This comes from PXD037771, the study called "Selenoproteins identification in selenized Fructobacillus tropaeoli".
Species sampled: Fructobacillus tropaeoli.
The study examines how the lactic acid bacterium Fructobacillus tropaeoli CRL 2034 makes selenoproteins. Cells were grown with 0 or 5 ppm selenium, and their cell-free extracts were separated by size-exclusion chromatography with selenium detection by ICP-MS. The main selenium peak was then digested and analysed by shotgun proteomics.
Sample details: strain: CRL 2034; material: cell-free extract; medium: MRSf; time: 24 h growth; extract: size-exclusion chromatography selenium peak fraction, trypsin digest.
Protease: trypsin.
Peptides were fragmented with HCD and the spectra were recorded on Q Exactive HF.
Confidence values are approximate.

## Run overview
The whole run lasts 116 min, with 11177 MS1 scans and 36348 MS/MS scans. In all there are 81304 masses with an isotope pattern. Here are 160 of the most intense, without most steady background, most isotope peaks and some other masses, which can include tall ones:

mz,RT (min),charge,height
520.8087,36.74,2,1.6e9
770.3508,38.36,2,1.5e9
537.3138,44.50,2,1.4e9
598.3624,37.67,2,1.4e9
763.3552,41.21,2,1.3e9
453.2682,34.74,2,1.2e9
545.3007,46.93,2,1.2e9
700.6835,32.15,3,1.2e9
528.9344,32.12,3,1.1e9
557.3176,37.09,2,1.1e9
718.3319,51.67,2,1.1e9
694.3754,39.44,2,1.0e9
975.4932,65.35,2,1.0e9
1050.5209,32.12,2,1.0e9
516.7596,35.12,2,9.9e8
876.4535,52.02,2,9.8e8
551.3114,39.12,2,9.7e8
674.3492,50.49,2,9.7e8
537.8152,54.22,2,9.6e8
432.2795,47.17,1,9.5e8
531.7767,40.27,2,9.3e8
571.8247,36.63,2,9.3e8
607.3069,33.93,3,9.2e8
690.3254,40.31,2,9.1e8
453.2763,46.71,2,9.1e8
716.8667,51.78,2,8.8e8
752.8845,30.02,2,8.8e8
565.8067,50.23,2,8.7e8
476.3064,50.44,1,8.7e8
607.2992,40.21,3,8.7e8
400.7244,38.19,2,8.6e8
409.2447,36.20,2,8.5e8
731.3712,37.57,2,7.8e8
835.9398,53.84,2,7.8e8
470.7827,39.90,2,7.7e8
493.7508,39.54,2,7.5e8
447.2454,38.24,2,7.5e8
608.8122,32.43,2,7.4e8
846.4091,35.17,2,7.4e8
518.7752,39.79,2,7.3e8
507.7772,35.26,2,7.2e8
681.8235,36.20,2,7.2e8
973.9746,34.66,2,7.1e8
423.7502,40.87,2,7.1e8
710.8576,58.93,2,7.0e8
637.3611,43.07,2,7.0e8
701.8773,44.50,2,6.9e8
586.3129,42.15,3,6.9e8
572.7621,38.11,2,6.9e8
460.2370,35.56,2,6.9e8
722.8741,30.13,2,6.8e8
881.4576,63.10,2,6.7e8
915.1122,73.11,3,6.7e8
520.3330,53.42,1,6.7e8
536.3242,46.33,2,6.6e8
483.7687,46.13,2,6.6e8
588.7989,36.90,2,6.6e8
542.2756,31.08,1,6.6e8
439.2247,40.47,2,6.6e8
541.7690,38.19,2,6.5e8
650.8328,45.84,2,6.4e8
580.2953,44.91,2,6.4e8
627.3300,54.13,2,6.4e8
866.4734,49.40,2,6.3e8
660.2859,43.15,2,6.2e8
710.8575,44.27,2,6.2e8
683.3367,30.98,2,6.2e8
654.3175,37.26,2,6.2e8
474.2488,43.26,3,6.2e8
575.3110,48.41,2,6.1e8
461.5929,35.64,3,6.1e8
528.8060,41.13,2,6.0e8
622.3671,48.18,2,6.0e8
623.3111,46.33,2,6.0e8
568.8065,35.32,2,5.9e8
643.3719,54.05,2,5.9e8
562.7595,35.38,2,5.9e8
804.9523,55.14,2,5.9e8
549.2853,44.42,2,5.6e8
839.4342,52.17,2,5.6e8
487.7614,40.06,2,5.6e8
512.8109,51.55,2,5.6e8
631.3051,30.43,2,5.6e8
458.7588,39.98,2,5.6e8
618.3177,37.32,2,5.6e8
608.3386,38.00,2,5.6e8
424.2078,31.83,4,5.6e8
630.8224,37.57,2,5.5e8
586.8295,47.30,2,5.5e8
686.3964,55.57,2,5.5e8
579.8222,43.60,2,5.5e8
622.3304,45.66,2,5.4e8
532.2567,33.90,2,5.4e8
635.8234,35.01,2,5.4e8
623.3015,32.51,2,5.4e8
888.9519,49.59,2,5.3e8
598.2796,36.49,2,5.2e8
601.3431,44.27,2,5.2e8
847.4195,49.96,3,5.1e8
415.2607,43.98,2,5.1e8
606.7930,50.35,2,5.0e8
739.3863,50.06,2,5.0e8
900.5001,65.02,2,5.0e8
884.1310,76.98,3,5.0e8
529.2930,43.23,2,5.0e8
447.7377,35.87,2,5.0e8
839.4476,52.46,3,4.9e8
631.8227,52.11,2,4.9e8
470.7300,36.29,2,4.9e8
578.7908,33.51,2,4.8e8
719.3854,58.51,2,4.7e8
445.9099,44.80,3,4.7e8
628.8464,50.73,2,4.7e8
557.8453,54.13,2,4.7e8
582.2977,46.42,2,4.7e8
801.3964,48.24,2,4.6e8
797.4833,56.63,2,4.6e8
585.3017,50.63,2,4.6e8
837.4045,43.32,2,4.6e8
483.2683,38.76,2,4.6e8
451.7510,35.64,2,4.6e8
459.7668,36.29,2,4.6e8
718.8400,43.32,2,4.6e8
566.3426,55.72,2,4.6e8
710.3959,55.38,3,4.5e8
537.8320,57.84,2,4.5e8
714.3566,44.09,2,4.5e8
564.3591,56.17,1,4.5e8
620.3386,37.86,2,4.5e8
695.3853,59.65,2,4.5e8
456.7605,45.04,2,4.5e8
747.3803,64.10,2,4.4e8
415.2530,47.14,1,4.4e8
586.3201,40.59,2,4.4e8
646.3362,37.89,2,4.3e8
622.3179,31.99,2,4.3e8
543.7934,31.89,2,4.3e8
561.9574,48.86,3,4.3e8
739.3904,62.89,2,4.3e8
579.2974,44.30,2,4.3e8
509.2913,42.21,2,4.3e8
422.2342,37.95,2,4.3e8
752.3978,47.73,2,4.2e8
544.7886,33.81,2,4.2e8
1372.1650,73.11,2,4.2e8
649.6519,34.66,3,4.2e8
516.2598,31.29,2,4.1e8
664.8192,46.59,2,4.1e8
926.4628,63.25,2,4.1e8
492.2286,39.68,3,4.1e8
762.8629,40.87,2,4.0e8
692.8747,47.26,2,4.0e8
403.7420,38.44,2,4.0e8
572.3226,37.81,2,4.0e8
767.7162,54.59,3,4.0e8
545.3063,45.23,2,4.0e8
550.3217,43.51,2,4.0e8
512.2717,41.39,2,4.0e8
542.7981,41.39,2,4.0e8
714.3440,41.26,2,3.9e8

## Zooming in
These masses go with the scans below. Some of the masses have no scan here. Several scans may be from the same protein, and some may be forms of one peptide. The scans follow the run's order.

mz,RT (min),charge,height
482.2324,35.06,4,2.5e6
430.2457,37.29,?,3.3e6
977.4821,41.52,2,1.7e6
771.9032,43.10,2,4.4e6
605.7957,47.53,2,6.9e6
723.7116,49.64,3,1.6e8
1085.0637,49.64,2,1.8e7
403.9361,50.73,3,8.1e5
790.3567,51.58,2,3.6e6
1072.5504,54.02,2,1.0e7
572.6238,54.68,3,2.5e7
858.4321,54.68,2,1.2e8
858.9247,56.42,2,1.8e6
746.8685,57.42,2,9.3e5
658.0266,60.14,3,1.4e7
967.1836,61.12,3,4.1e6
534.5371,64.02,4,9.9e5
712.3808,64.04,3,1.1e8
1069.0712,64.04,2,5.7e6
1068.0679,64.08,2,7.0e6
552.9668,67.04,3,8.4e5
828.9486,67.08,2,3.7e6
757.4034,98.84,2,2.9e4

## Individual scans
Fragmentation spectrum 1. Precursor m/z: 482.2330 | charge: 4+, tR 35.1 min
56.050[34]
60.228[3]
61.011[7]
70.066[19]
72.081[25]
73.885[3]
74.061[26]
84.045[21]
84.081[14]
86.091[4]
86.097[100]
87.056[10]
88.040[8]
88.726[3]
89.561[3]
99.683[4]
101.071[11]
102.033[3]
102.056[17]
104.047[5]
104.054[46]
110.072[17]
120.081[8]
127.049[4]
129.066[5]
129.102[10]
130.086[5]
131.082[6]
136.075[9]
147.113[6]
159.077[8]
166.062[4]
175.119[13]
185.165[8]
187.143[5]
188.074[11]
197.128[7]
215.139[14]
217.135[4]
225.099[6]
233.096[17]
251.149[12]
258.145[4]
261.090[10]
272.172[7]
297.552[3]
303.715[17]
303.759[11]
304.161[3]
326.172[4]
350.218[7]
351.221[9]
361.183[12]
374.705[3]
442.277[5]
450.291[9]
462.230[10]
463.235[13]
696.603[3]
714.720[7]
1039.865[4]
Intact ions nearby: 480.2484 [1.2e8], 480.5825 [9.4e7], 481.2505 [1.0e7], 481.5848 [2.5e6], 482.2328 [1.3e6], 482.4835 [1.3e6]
Interpreted peaks: none
Ranked matches: unidentified

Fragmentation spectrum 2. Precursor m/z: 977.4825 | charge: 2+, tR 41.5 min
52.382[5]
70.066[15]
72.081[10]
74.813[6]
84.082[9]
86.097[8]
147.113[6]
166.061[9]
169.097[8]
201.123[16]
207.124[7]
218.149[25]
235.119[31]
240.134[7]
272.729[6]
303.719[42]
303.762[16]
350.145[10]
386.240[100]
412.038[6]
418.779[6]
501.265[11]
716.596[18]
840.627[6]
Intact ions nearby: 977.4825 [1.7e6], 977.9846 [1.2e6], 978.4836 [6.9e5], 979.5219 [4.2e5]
Interpreted peaks:
147.113 y1 +K
218.149 y2 +A
386.240 y4 +PA
501.265 y5 +D
201.123 a2
169.097 int. PA
207.124 int. PH-CO
235.119 int. PH
240.134 int. PAA
350.145 int. PHD
70.066 imm P
72.081 imm V
84.082 imm K-NH3
86.097 imm L/I
Ranked matches:
  EVPHDQVSEYGVIDPAAK (0.60)
From: UTP--glucose-1-phosphate uridylyltransferase (galU, A0A3F3H6T5), if the peptide is right

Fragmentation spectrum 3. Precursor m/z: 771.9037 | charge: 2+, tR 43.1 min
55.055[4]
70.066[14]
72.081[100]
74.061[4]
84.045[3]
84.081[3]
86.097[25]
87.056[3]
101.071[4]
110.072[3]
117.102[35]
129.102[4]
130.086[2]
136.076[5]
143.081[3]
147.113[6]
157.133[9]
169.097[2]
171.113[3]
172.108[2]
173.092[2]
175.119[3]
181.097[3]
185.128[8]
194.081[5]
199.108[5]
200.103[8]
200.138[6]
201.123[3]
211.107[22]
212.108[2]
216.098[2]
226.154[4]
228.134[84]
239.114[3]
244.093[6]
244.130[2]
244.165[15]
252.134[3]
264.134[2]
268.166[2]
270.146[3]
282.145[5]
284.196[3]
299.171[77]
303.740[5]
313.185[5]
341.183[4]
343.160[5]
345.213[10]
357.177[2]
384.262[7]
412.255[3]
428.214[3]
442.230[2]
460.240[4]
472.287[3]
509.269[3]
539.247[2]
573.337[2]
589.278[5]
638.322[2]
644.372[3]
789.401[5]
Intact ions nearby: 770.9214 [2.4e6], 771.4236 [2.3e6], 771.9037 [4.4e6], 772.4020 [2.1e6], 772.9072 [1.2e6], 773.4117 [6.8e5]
Interpreted peaks:
147.113 y1 +K
244.165 y2 +P
345.213 y3 +T
460.240 y4 +D
589.278 y5 +E
789.401 y7 +SL
228.134 b2 +VQ
299.171 b3 +A
412.255 b4 +I
129.102 y1-H2O
130.086 y1-NH3
226.154 y2-H2O
442.230 y4-H2O
211.107 b2-NH3
282.145 b3-NH3
509.269 b5-NH3
200.138 a2
384.262 a4
157.133 int. AI-CO
171.113 int. TP-CO
172.108 int. QA-CO
181.097 int. TP-H2O
185.128 int. AI
199.108 int. TP
200.103 int. QA
201.123 int. SL
216.098 int. NE-CO
244.093 int. NE
313.185 int. QAI
343.160 int. NEV
357.177 int. INE
428.214 int. AINE
70.066 imm P
72.081 imm V
74.061 imm T
84.045 imm E-H2O
84.081 imm K-NH3
86.097 imm L/I
87.056 imm N
101.071 imm Q
Ranked matches:
  VQAINEVSLEDTPK (0.99)
From: DNA repair protein RadA (radA, A0ABM9N0F6)
Probably mixed in: AATPTAAAELATPVTR, 2+, precursor 770.92. Ions: b2 143.081, y1 175.119, b3 244.130, b4 341.183, y4 472.287, y5 573.337, y6 644.372

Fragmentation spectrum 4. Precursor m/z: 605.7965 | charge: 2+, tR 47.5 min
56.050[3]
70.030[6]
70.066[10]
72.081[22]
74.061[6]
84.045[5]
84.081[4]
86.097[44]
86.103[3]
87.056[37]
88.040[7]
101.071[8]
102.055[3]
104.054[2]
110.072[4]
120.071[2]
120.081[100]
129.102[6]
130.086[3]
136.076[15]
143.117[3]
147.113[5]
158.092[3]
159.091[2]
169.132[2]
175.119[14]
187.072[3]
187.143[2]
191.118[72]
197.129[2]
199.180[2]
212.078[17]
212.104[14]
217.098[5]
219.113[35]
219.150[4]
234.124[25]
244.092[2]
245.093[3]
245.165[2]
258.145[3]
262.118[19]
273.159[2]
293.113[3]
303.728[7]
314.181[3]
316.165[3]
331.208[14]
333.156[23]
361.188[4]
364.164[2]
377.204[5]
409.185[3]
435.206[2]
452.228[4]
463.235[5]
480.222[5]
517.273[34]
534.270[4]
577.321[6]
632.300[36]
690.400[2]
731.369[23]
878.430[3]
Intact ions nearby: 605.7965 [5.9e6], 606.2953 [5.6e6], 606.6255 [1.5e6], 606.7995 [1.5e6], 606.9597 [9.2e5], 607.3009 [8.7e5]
Interpreted peaks:
175.119 y1 +R
331.208 y3 +GV
517.273 y5 +GE
632.300 y6 +D
731.369 y7 +V
878.430 y8 +F
219.113 b2 +AF
333.156 b3 +N
480.222 b4 +F
158.092 y1-NH3
314.181 y3-NH3
191.118 a2
452.228 a4
187.072 int. GE
234.124 int. FN-CO
244.092 int. GEG
262.118 int. FN
361.188 int. NFV
409.185 int. FNF
72.081 imm V
84.045 imm E-H2O
87.056 imm N
88.040 imm D
102.055 imm E
120.081 imm F
Ranked matches:
  AFNFVDGEGVR (0.99)
From: Anaerobic ribonucleoside-triphosphate reductase-activating protein (FTRO_0031320, A0A3F3GYS0)

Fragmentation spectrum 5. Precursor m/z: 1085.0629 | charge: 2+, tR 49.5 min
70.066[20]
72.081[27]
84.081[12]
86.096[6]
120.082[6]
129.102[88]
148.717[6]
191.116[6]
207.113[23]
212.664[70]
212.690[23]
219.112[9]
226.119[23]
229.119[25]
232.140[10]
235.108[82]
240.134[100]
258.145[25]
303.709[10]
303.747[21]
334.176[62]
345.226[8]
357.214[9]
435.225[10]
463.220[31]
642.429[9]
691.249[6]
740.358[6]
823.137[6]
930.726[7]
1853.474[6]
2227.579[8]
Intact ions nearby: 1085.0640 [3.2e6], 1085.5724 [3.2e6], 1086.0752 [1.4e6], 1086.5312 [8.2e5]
Interpreted peaks:
232.140 y2 +GR
345.226 y3 +I
642.429 y6 +LAI
235.108 b2 +SF
334.176 b3 +V
463.220 b4 +E
207.113 a2
435.225 a4
357.214 int. VEK
70.066 imm P
72.081 imm V
84.081 imm K-NH3
86.096 imm L/I
120.082 imm F
Ranked matches:
  SFVEKPQPEDAPSDLAIIGR (0.90)
From: UTP--glucose-1-phosphate uridylyltransferase (galU, A0A3F3H6T5)

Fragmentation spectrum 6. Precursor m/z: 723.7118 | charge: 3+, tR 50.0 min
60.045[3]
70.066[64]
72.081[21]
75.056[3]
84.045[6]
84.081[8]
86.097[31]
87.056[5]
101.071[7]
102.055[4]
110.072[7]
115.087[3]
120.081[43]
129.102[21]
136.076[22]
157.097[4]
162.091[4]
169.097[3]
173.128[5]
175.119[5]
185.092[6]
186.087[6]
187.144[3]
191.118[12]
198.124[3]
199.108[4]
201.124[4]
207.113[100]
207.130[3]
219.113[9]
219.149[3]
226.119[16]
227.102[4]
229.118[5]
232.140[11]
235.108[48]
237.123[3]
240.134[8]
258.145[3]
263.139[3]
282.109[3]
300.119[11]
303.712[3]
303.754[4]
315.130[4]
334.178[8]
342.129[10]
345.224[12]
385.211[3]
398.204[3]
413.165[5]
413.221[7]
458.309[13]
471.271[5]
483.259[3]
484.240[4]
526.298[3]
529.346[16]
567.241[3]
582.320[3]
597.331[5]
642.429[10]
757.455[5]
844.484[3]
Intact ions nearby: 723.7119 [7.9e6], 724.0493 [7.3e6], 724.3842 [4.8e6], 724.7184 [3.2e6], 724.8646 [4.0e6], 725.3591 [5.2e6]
Same neutral mass as scan 5, in a different charge state. The peaks in common include that scan's b2, b3, y2, y3 and y6.
Interpreted peaks:
175.119 y1 +R
232.140 y2 +G
345.224 y3 +I
458.309 y4 +I
529.346 y5 +A
642.429 y6 +L
757.455 y7 +D
844.484 y8 +S
471.271 y9^2+ +P
235.108 b2 +SF
334.178 b3 +V
60.045 a1
207.113 a2
157.097 int. PS-CO
169.097 int. AP
185.092 int. PS
198.124 int. PQ-CO
199.108 int. PE-CO
201.124 int. VE-CO
226.119 int. PQ
227.102 int. PE
229.118 int. VE
240.134 int. EK-H2O
258.145 int. EK
282.109 int. PSD-H2O
300.119 int. PSD
342.129 int. PED
413.165 int. PEDA
483.259 int. EKPQ
484.240 int. PSDLA
567.241 int. PQPED
70.066 imm P
72.081 imm V
84.045 imm E-H2O
84.081 imm K-NH3
86.097 imm L/I
101.071 imm Q
102.055 imm E
120.081 imm F
Ranked matches:
  SFVEKPQPEDAPSDLAIIGR (0.99)
From: UTP--glucose-1-phosphate uridylyltransferase (galU, A0A3F3H6T5)

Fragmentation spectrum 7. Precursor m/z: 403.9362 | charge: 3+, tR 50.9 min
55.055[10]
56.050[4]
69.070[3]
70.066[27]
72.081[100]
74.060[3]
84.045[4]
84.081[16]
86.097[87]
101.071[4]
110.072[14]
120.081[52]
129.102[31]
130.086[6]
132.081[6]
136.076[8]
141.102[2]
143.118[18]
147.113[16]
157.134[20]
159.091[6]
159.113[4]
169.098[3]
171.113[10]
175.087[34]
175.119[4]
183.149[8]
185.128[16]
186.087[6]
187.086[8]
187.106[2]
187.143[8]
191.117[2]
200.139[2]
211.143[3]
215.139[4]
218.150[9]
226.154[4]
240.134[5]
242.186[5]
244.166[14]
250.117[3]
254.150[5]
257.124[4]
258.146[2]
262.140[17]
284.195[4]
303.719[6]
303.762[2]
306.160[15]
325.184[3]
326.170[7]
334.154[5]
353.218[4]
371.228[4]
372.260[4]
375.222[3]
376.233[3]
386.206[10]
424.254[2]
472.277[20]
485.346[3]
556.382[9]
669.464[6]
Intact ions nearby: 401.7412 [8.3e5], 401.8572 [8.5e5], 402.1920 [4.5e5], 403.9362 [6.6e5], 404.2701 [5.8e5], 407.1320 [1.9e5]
Interpreted peaks:
147.113 y1 +K
74.060 y1^2+
244.166 y2 +P
372.260 y3 +K
485.346 y4 +L
556.382 y5 +A
669.464 y6 +L
171.113 b2 +VA
284.195 b3 +L
129.102 y1-H2O
130.086 y1-NH3
226.154 y2-H2O
424.254 b5-H2O
143.118 a2
157.134 int. AL-CO
159.113 int. SV-CO
169.098 int. SV-H2O
185.128 int. AL
187.106 int. SV
240.134 int. ASV-H2O
242.186 int. LK
258.146 int. ASV
371.228 int. LASV
70.066 imm P
72.081 imm V
84.081 imm K-NH3
86.097 imm L/I
Ranked matches:
  VALASVLALKPK (0.98)
From: Energy-coupling factor transporter ATP-binding protein EcfA2 (EcfA2) (R53137_KAKDMLNK_01181, A0ABN9YVG7)

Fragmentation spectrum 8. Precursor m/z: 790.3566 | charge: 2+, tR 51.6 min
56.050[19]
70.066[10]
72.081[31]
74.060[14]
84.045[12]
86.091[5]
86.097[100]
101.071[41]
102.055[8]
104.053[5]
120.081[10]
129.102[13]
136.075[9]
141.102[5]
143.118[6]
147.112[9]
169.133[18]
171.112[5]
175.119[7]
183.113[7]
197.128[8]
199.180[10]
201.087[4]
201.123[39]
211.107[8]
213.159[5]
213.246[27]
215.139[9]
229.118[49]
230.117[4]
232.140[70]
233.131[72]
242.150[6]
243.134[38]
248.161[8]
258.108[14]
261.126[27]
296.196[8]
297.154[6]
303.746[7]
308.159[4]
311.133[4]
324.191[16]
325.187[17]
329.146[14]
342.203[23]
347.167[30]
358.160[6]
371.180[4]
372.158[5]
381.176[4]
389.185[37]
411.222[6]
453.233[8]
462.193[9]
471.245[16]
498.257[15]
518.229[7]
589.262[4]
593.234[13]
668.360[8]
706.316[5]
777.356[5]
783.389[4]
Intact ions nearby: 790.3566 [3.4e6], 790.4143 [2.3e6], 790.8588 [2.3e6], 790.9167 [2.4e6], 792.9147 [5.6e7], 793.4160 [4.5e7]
Interpreted peaks: none
Ranked matches: none found
A peptide near this m/z would explain some peaks: EVIEVAGVDGISYTK, 2+, precursor 790.41. Ions: y1 147.112, b2 229.118, y2 248.161, b3 342.203, y3 411.222, b4 471.245, y4 498.257, y6 668.360, y7 783.389

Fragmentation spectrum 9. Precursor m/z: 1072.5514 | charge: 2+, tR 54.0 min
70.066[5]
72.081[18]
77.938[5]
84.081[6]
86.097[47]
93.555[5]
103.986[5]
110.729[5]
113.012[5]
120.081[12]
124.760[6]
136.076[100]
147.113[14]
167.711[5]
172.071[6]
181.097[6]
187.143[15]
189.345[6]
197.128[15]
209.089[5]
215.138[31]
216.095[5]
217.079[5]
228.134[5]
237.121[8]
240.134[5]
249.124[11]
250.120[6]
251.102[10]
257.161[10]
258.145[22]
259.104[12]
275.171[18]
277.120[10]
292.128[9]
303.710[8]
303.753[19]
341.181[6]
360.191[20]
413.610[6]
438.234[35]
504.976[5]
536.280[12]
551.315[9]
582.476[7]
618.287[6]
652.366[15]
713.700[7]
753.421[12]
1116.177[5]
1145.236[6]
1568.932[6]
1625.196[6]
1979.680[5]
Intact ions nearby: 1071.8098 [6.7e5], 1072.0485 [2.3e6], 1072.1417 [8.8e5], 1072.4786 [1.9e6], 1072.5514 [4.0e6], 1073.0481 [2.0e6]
Interpreted peaks: none
Ranked matches: no confident match

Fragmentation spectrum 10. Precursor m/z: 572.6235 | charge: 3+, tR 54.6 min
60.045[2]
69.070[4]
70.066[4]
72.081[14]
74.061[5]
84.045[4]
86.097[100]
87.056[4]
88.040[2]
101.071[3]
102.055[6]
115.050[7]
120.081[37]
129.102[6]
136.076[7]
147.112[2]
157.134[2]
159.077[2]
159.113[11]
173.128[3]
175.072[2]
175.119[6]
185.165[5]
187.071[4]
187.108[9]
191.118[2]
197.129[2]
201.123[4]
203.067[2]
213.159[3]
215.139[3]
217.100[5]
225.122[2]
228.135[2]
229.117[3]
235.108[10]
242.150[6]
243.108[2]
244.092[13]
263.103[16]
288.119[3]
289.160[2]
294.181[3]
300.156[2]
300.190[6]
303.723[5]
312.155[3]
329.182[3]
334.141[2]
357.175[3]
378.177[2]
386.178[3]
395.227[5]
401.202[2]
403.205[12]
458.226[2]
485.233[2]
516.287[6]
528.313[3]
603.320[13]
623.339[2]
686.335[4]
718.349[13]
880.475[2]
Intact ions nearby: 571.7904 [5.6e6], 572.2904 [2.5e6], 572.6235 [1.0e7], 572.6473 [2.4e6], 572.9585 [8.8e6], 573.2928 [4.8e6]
Interpreted peaks:
175.119 y1 +R
289.160 y2 +N
403.205 y3 +N
516.287 y4 +L
603.320 y5 +S
718.349 y6 +D
115.050 b2 +GG
244.092 b3 +E
357.175 b4 +I
485.233 b5 +Q
386.178 y3-NH3
87.056 a2
329.182 a4
159.077 int. GE-CO
173.128 int. SL-CO
175.072 int. DS-CO
187.071 int. GE
197.129 int. LT-H2O
201.123 int. SL
203.067 int. DS
215.139 int. LT
228.135 int. LN
229.117 int. ID
242.150 int. IQ
288.119 int. TDA
300.156 int. GEI
401.202 int. LTDA
458.226 int. QLTD
60.045 imm S
74.061 imm T
84.045 imm E-H2O
86.097 imm L/I
88.040 imm D
101.071 imm Q
102.055 imm E
Ranked matches:
  GGEIQLTDAIDSLNNR (0.99)
From: UTP--glucose-1-phosphate uridylyltransferase (galU, A0A3F3H6T5)
Probably mixed in: FDASVEVTFK, 2+, precursor 571.79. Ions: y1 147.112, b2 263.103, y2 294.181, b3 334.141, y3 395.227, y5 623.339, y8 880.475

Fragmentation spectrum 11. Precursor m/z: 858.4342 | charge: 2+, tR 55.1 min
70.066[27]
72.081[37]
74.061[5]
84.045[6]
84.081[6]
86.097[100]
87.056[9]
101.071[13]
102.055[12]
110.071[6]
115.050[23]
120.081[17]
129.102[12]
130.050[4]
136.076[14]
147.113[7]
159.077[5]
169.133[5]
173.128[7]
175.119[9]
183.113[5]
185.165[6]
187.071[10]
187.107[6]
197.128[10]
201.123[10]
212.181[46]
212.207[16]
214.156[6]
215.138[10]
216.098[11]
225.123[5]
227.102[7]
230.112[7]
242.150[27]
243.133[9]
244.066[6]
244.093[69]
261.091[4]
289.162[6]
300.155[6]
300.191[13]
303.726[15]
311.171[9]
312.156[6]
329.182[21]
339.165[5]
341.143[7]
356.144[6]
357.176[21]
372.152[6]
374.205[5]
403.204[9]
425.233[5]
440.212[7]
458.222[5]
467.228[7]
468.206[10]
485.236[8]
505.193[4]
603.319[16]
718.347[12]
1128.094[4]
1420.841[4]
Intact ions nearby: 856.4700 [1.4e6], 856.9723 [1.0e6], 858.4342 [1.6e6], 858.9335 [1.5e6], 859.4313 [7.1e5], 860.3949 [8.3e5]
Same neutral mass as scan 10, in a different charge state and at about the same time. The peaks in common include scan 10's b3, b4, b5, y1, y2, y3, y5 and y6.
Interpreted peaks:
175.119 y1 +R
289.162 y2 +N
403.204 y3 +N
603.319 y5 +SL
718.347 y6 +D
115.050 b2 +GG
244.093 b3 +E
357.176 b4 +I
485.236 b5 +Q
339.165 b4-H2O
467.228 b5-H2O
468.206 b5-NH3
87.056 a2
216.098 a3
329.182 a4
300.155 int. GEI
458.222 int. QLTD
74.061 imm T
84.045 imm E-H2O
86.097 imm L/I
101.071 imm Q
102.055 imm E
Ranked matches:
  GGEIQLTDAIDSLNNR (0.99)
From: UTP--glucose-1-phosphate uridylyltransferase (galU, A0A3F3H6T5)

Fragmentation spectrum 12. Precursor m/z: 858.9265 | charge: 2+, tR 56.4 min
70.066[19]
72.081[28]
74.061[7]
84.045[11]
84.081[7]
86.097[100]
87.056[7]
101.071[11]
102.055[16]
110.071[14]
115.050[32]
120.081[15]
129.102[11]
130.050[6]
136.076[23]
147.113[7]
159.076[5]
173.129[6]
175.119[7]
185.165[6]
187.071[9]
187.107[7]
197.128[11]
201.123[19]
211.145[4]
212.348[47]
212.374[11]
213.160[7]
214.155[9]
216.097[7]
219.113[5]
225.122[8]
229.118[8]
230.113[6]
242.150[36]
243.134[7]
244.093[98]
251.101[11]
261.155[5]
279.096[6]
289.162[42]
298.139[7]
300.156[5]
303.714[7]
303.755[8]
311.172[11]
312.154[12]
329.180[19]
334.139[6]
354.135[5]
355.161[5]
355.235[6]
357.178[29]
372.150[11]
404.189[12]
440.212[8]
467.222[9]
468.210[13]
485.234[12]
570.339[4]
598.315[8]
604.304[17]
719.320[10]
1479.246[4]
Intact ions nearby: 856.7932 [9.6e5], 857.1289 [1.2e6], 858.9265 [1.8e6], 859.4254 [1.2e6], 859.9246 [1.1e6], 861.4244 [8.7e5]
Relative to scan 11, this peptide measures about 0.98 Da heavier. Recurring here: that scan's b2, b3, b4, b5, y1 and y2. Moved by the same mass: scan 11's y3 to 404.189, y5 to 604.304.
Interpreted peaks:
175.119 y1 +R
289.162 y2 +N
404.189 y3 +N(deam)
604.304 y5 +SL
115.050 b2 +GG
244.093 b3 +E
357.178 b4 +I
485.234 b5 +Q
598.315 b6 +L
467.222 b5-H2O
468.210 b5-NH3
87.056 a2
216.097 a3
329.180 a4
159.076 int. GE-CO
173.129 int. SL-CO
187.071 int. GE
201.123 int. SL
214.155 int. IQ-CO
225.122 int. EI-H2O
229.118 int. ID
242.150 int. IQ
243.134 int. EI
300.156 int. GEI
355.235 int. IQL
74.061 imm T
84.045 imm E-H2O
86.097 imm L/I
101.071 imm Q
102.055 imm E
Ranked matches:
  GGEIQLTDAIDSLN(deam)NR (0.98)
From: UTP--glucose-1-phosphate uridylyltransferase (galU, A0A3F3H6T5)

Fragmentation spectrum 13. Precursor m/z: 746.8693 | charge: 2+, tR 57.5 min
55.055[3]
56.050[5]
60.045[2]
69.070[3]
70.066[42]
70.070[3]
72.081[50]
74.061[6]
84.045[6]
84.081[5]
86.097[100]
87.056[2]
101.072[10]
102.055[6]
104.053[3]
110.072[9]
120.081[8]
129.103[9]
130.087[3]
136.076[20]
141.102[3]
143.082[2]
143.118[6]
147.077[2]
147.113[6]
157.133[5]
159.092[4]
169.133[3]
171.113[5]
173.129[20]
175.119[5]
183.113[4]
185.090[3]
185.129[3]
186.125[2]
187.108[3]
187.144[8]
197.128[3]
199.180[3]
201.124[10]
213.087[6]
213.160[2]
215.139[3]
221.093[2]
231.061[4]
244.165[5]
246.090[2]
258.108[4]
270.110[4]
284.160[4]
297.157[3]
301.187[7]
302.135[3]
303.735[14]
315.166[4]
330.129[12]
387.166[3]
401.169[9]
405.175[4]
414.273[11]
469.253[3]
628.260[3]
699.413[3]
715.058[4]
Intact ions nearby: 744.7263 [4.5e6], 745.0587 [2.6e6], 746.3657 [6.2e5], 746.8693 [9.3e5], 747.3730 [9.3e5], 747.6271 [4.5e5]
Interpreted peaks: none
Ranked matches: unassigned

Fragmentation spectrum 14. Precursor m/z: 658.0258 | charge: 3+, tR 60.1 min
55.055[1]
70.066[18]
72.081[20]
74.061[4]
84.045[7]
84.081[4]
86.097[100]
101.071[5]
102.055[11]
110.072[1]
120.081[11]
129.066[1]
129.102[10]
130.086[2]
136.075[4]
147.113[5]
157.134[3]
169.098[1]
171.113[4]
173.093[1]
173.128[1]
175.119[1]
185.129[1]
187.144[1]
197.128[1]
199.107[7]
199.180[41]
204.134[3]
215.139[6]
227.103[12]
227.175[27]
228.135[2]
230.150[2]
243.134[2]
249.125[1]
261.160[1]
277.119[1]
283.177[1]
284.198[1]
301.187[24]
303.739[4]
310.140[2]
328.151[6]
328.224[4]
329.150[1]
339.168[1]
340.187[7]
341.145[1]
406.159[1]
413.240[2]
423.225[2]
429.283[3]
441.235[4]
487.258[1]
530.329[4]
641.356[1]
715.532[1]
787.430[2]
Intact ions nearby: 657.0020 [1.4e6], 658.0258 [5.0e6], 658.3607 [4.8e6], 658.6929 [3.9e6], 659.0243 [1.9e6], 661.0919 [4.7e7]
Interpreted peaks:
147.113 y1 +K
74.061 y1^2+
204.134 y2 +G
301.187 y3 +P
429.283 y4 +K
530.329 y5 +T
787.430 y7 +EQ
227.175 b2 +LL
328.224 b3 +T
129.102 y1-H2O
130.086 y1-NH3
283.177 y3-H2O
641.356 y6-NH3
199.180 a2
171.113 int. TP-CO
187.144 int. LT-CO
197.128 int. LT-H2O
199.107 int. TP
215.139 int. LT
227.103 int. PE
230.150 int. TK
243.134 int. EI
249.125 int. FE-CO
261.160 int. IF
277.119 int. FE
310.140 int. TPE-H2O
328.151 int. TPE
340.187 int. PEI
406.159 int. FEE
441.235 int. LTPE
487.258 int. PEIF
70.066 imm P
84.045 imm E-H2O
84.081 imm K-NH3
86.097 imm L/I
101.071 imm Q
102.055 imm E
120.081 imm F
Ranked matches:
  LLTPEIFEELEQTKPGK (0.99)
From: UTP--glucose-1-phosphate uridylyltransferase (galU, A0A3F3H6T5)

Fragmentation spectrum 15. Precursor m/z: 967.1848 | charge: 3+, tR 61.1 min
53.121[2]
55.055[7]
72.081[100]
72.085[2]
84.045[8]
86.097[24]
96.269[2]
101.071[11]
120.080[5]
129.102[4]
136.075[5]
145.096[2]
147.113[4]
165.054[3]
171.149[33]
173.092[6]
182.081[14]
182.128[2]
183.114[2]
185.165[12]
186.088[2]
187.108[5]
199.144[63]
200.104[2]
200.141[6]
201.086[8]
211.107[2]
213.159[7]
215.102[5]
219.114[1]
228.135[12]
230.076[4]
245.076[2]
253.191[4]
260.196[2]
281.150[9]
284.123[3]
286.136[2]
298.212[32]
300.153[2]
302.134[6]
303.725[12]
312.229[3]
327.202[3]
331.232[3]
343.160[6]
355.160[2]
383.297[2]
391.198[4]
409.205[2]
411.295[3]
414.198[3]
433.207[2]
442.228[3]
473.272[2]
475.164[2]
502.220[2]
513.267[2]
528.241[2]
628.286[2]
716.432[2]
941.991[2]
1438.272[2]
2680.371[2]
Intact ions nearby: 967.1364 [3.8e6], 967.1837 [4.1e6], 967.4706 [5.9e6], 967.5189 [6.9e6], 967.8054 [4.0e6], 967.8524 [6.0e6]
Interpreted peaks:
147.113 y1 +K
260.196 y2 +L
331.232 y3 +A
199.144 b2 +VV
298.212 b3 +V
411.295 b4 +I
129.102 y1-H2O
171.149 a2
185.165 int. VI-CO
186.088 int. GQ
200.104 int. QA
213.159 int. VI
219.114 int. AF
228.135 int. IN
230.076 int. ND
245.076 int. DE
312.229 int. VVI
327.202 int. VIN
343.160 int. IND
414.198 int. DGQL
442.228 int. VIND
72.081 imm V
84.045 imm E-H2O
86.097 imm L/I
101.071 imm Q
120.080 imm F
Ranked matches:
  VVVINDGQLAFDERPQDLFVQGQALK (0.60)
From: Energy-coupling factor transporter ATP-binding protein EcfA2 (EcfA2) (R53137_KAKDMLNK_01181, A0ABN9YVG7), if the peptide is right

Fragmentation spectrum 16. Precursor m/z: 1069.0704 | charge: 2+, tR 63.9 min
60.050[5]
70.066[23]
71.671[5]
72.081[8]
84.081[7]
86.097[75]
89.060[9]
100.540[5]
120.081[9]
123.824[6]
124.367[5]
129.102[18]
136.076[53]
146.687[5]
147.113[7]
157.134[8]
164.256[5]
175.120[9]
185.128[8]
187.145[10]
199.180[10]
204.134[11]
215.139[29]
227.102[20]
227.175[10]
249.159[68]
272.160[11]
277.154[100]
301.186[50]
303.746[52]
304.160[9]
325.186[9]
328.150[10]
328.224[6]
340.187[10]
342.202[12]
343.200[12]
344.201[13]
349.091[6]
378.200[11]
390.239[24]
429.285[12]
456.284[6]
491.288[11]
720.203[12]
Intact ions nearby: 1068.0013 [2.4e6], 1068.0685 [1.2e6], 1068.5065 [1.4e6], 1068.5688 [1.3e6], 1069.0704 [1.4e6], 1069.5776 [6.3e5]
Interpreted peaks:
147.113 y1 +K
204.134 y2 +G
301.186 y3 +P
429.285 y4 +K
277.154 b2 +YL
390.239 b3 +L
491.288 b4 +T
129.102 y1-H2O
249.159 a2
187.145 int. LT-CO
199.180 int. LL-CO
215.139 int. LT
227.102 int. PE
227.175 int. LL
328.150 int. TPE
328.224 int. LLT
340.187 int. PEI
70.066 imm P
84.081 imm K-NH3
86.097 imm L/I
120.081 imm F
136.076 imm Y
Ranked matches:
  YLLTPEIFEELEQTKPGK isolated at M+2 (0.80)
From: UTP--glucose-1-phosphate uridylyltransferase (galU, A0A3F3H6T5), if the peptide is right

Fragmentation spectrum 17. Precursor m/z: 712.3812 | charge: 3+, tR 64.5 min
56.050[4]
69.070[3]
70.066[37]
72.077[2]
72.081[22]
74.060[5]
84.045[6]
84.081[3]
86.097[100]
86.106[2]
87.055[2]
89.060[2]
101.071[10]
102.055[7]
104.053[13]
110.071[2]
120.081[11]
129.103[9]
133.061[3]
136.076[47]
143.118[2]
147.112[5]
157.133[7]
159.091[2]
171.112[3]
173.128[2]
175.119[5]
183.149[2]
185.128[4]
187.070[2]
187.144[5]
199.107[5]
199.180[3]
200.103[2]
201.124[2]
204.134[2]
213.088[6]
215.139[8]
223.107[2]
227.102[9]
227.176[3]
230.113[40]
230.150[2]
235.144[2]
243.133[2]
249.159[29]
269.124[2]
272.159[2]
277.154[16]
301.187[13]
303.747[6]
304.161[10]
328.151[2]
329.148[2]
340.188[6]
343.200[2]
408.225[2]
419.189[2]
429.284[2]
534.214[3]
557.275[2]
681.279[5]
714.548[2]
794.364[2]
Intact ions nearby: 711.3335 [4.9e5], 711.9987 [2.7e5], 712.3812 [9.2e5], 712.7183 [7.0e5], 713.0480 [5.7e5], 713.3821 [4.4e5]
Relative to scan 14, this peptide measures about 163.07 Da heavier. The peaks in common include that scan's y1, y1^2+, y2, y3 and y4.
Interpreted peaks:
147.112 y1 +K
74.060 y1^2+
204.134 y2 +G
301.187 y3 +P
429.284 y4 +K
277.154 b2 +YL
129.103 y1-H2O
249.159 a2
171.112 int. TP-CO
187.144 int. LT-CO
199.107 int. TP
199.180 int. LL-CO
215.139 int. LT
227.102 int. PE
227.176 int. LL
230.113 int. QT
230.150 int. TK
243.133 int. EI
328.151 int. TPE
340.188 int. PEI
70.066 imm P
84.045 imm E-H2O
84.081 imm K-NH3
86.097 imm L/I
101.071 imm Q
102.055 imm E
120.081 imm F
136.076 imm Y
Ranked matches:
  YLLTPEIFEELEQTKPGK (0.90)
From: UTP--glucose-1-phosphate uridylyltransferase (galU, A0A3F3H6T5)

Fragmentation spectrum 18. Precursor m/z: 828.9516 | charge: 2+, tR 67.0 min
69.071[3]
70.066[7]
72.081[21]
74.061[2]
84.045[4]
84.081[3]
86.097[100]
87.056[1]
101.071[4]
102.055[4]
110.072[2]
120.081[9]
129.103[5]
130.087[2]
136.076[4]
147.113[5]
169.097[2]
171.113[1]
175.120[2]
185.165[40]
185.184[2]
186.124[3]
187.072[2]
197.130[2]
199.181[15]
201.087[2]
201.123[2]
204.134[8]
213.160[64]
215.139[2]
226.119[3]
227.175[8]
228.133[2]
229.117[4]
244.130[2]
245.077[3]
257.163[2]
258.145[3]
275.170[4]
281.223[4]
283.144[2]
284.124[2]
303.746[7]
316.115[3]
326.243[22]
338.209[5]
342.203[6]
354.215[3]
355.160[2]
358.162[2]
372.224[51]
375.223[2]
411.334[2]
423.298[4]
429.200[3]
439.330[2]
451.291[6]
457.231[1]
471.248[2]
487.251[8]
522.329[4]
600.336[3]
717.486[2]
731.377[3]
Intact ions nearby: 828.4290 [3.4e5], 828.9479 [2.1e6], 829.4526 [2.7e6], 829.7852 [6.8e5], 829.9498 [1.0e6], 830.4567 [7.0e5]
Interpreted peaks:
147.113 y1 +K
204.134 y2 +G
275.170 y3 +A
372.224 y4 +P
487.251 y5 +D
600.336 y6 +L
731.377 y7 +M
213.160 b2 +VI
326.243 b3 +I
439.330 b4 +L
129.103 y1-H2O
130.087 y1-NH3
186.124 y2-H2O
257.163 y3-H2O
258.145 y3-NH3
354.215 y4-H2O
185.165 a2
411.334 a4
169.097 int. PA
199.181 int. II-CO
201.087 int. EA
201.123 int. LD-CO
226.119 int. PAG
227.175 int. II
229.117 int. LD
244.130 int. ATA
245.077 int. DE
284.124 int. DPA
316.115 int. DEA
342.203 int. ILD
358.162 int. LDE
429.200 int. LDEA
471.248 int. ILDE
70.066 imm P
72.081 imm V
74.061 imm T
84.045 imm E-H2O
84.081 imm K-NH3
86.097 imm L/I
102.055 imm E
Ranked matches:
  VIILDEATAMLDPAGK (0.99)
From: Energy-coupling factor transporter ATP-binding protein EcfA2 (EcfA2) (R53137_KAKDMLNK_01181, A0ABN9YVG7)

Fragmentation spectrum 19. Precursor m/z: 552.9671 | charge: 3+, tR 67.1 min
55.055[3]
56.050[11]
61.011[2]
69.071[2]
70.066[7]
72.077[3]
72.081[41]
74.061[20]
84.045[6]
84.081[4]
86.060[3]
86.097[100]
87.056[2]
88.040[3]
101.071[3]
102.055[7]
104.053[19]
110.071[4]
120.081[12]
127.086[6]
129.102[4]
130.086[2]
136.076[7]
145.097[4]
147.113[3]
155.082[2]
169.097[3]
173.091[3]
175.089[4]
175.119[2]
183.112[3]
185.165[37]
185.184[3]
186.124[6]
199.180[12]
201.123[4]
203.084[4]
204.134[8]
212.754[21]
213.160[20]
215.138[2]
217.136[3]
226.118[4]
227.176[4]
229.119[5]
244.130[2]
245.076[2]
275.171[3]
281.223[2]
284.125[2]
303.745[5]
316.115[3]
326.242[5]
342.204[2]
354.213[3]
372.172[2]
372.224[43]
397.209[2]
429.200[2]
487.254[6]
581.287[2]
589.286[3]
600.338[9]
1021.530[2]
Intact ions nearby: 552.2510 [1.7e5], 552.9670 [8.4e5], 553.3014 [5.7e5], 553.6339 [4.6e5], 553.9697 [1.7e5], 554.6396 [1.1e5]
The same neutral mass as scan 18, in a different charge state and at about the same time. Recurring here: that scan's b2, b3, y1, y2, y3, y4, y5 and y6.
Interpreted peaks:
147.113 y1 +K
74.061 y1^2+
204.134 y2 +G
275.171 y3 +A
372.224 y4 +P
487.254 y5 +D
244.130 y5^2+
600.338 y6 +L
213.160 b2 +VI
326.242 b3 +I
129.102 y1-H2O
130.086 y1-NH3
186.124 y2-H2O
354.213 y4-H2O
185.165 a2
145.097 int. AT-CO
155.082 int. AT-H2O
169.097 int. PA
173.091 int. AT
175.089 int. AM-CO
199.180 int. II-CO
201.123 int. LD-CO
203.084 int. AM
226.118 int. PAG
227.176 int. II
229.119 int. LD
245.076 int. DE
284.125 int. DPA
316.115 int. DEA
342.204 int. ILD
397.209 int. LDPA
429.200 int. LDEA
70.066 imm P
72.081 imm V
84.045 imm E-H2O
84.081 imm K-NH3
86.097 imm L/I
88.040 imm D
102.055 imm E
104.053 imm M
Ranked matches:
  VIILDEATAMLDPAGK (0.99)
From: Energy-coupling factor transporter ATP-binding protein EcfA2 (EcfA2) (R53137_KAKDMLNK_01181, A0ABN9YVG7)

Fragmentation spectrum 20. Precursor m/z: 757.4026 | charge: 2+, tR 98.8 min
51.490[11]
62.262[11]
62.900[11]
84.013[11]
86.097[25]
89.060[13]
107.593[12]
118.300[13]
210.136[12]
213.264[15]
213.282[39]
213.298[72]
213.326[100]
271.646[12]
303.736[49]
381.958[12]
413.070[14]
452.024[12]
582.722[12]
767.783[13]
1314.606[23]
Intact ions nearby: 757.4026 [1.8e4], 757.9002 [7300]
Interpreted peaks: none
Ranked matches: unknown

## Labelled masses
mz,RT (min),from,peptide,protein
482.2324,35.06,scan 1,unknown,-
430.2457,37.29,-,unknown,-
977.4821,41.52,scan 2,EVPHDQVSEYGVIDPAAK (uncertain),"galU, if the peptide is right"
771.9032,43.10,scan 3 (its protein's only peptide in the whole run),VQAINEVSLEDTPK,radA (rests on one peptide)
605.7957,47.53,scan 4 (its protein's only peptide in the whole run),AFNFVDGEGVR,Anaerobic ribonucleoside-triphosphate reductase-activating protein (A0A3F3GYS0) (rests on one peptide)
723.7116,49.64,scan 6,SFVEKPQPEDAPSDLAIIGR,galU
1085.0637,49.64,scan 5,SFVEKPQPEDAPSDLAIIGR,galU
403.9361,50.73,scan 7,VALASVLALKPK,Energy-coupling factor transporter ATP-binding protein EcfA2 (EcfA2) (A0ABN9YVG7)
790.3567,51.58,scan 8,unknown,-
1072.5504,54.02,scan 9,unknown,-
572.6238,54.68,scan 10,GGEIQLTDAIDSLNNR,galU
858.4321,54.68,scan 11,GGEIQLTDAIDSLNNR,galU
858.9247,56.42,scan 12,GGEIQLTDAIDSLN(deam)NR,galU
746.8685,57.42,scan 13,unknown,-
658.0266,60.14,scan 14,LLTPEIFEELEQTKPGK,galU
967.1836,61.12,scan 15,VVVINDGQLAFDERPQDLFVQGQALK (uncertain),"Energy-coupling factor transporter ATP-binding protein EcfA2 (EcfA2) (A0ABN9YVG7), if the peptide is right"
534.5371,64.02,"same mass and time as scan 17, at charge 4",YLLTPEIFEELEQTKPGK,galU
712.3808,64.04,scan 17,YLLTPEIFEELEQTKPGK,galU
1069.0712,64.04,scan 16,YLLTPEIFEELEQTKPGK isolated at M+2 (uncertain),"galU, if the peptide is right"
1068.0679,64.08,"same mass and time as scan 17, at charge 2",YLLTPEIFEELEQTKPGK,galU
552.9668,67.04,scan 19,VIILDEATAMLDPAGK,Energy-coupling factor transporter ATP-binding protein EcfA2 (EcfA2) (A0ABN9YVG7)
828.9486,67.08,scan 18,VIILDEATAMLDPAGK,Energy-coupling factor transporter ATP-binding protein EcfA2 (EcfA2) (A0ABN9YVG7)
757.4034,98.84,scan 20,unknown,-

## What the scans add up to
- Scans 5, 6, 10, 11, 12, 14 and 17: 4 peptides of UTP--glucose-1-phosphate uridylyltransferase (galU, A0A3F3H6T5). These scans cover residues 188-241 of its 291 residues. Scans 2 and 16 may belong here too.
- Scans 7, 18 and 19: 2 peptides of Energy-coupling factor transporter ATP-binding protein EcfA2 (EcfA2) (R53137_KAKDMLNK_01181, A0ABN9YVG7). These scans cover residues 147-174 of its 273 residues. Scan 15 may belong here too.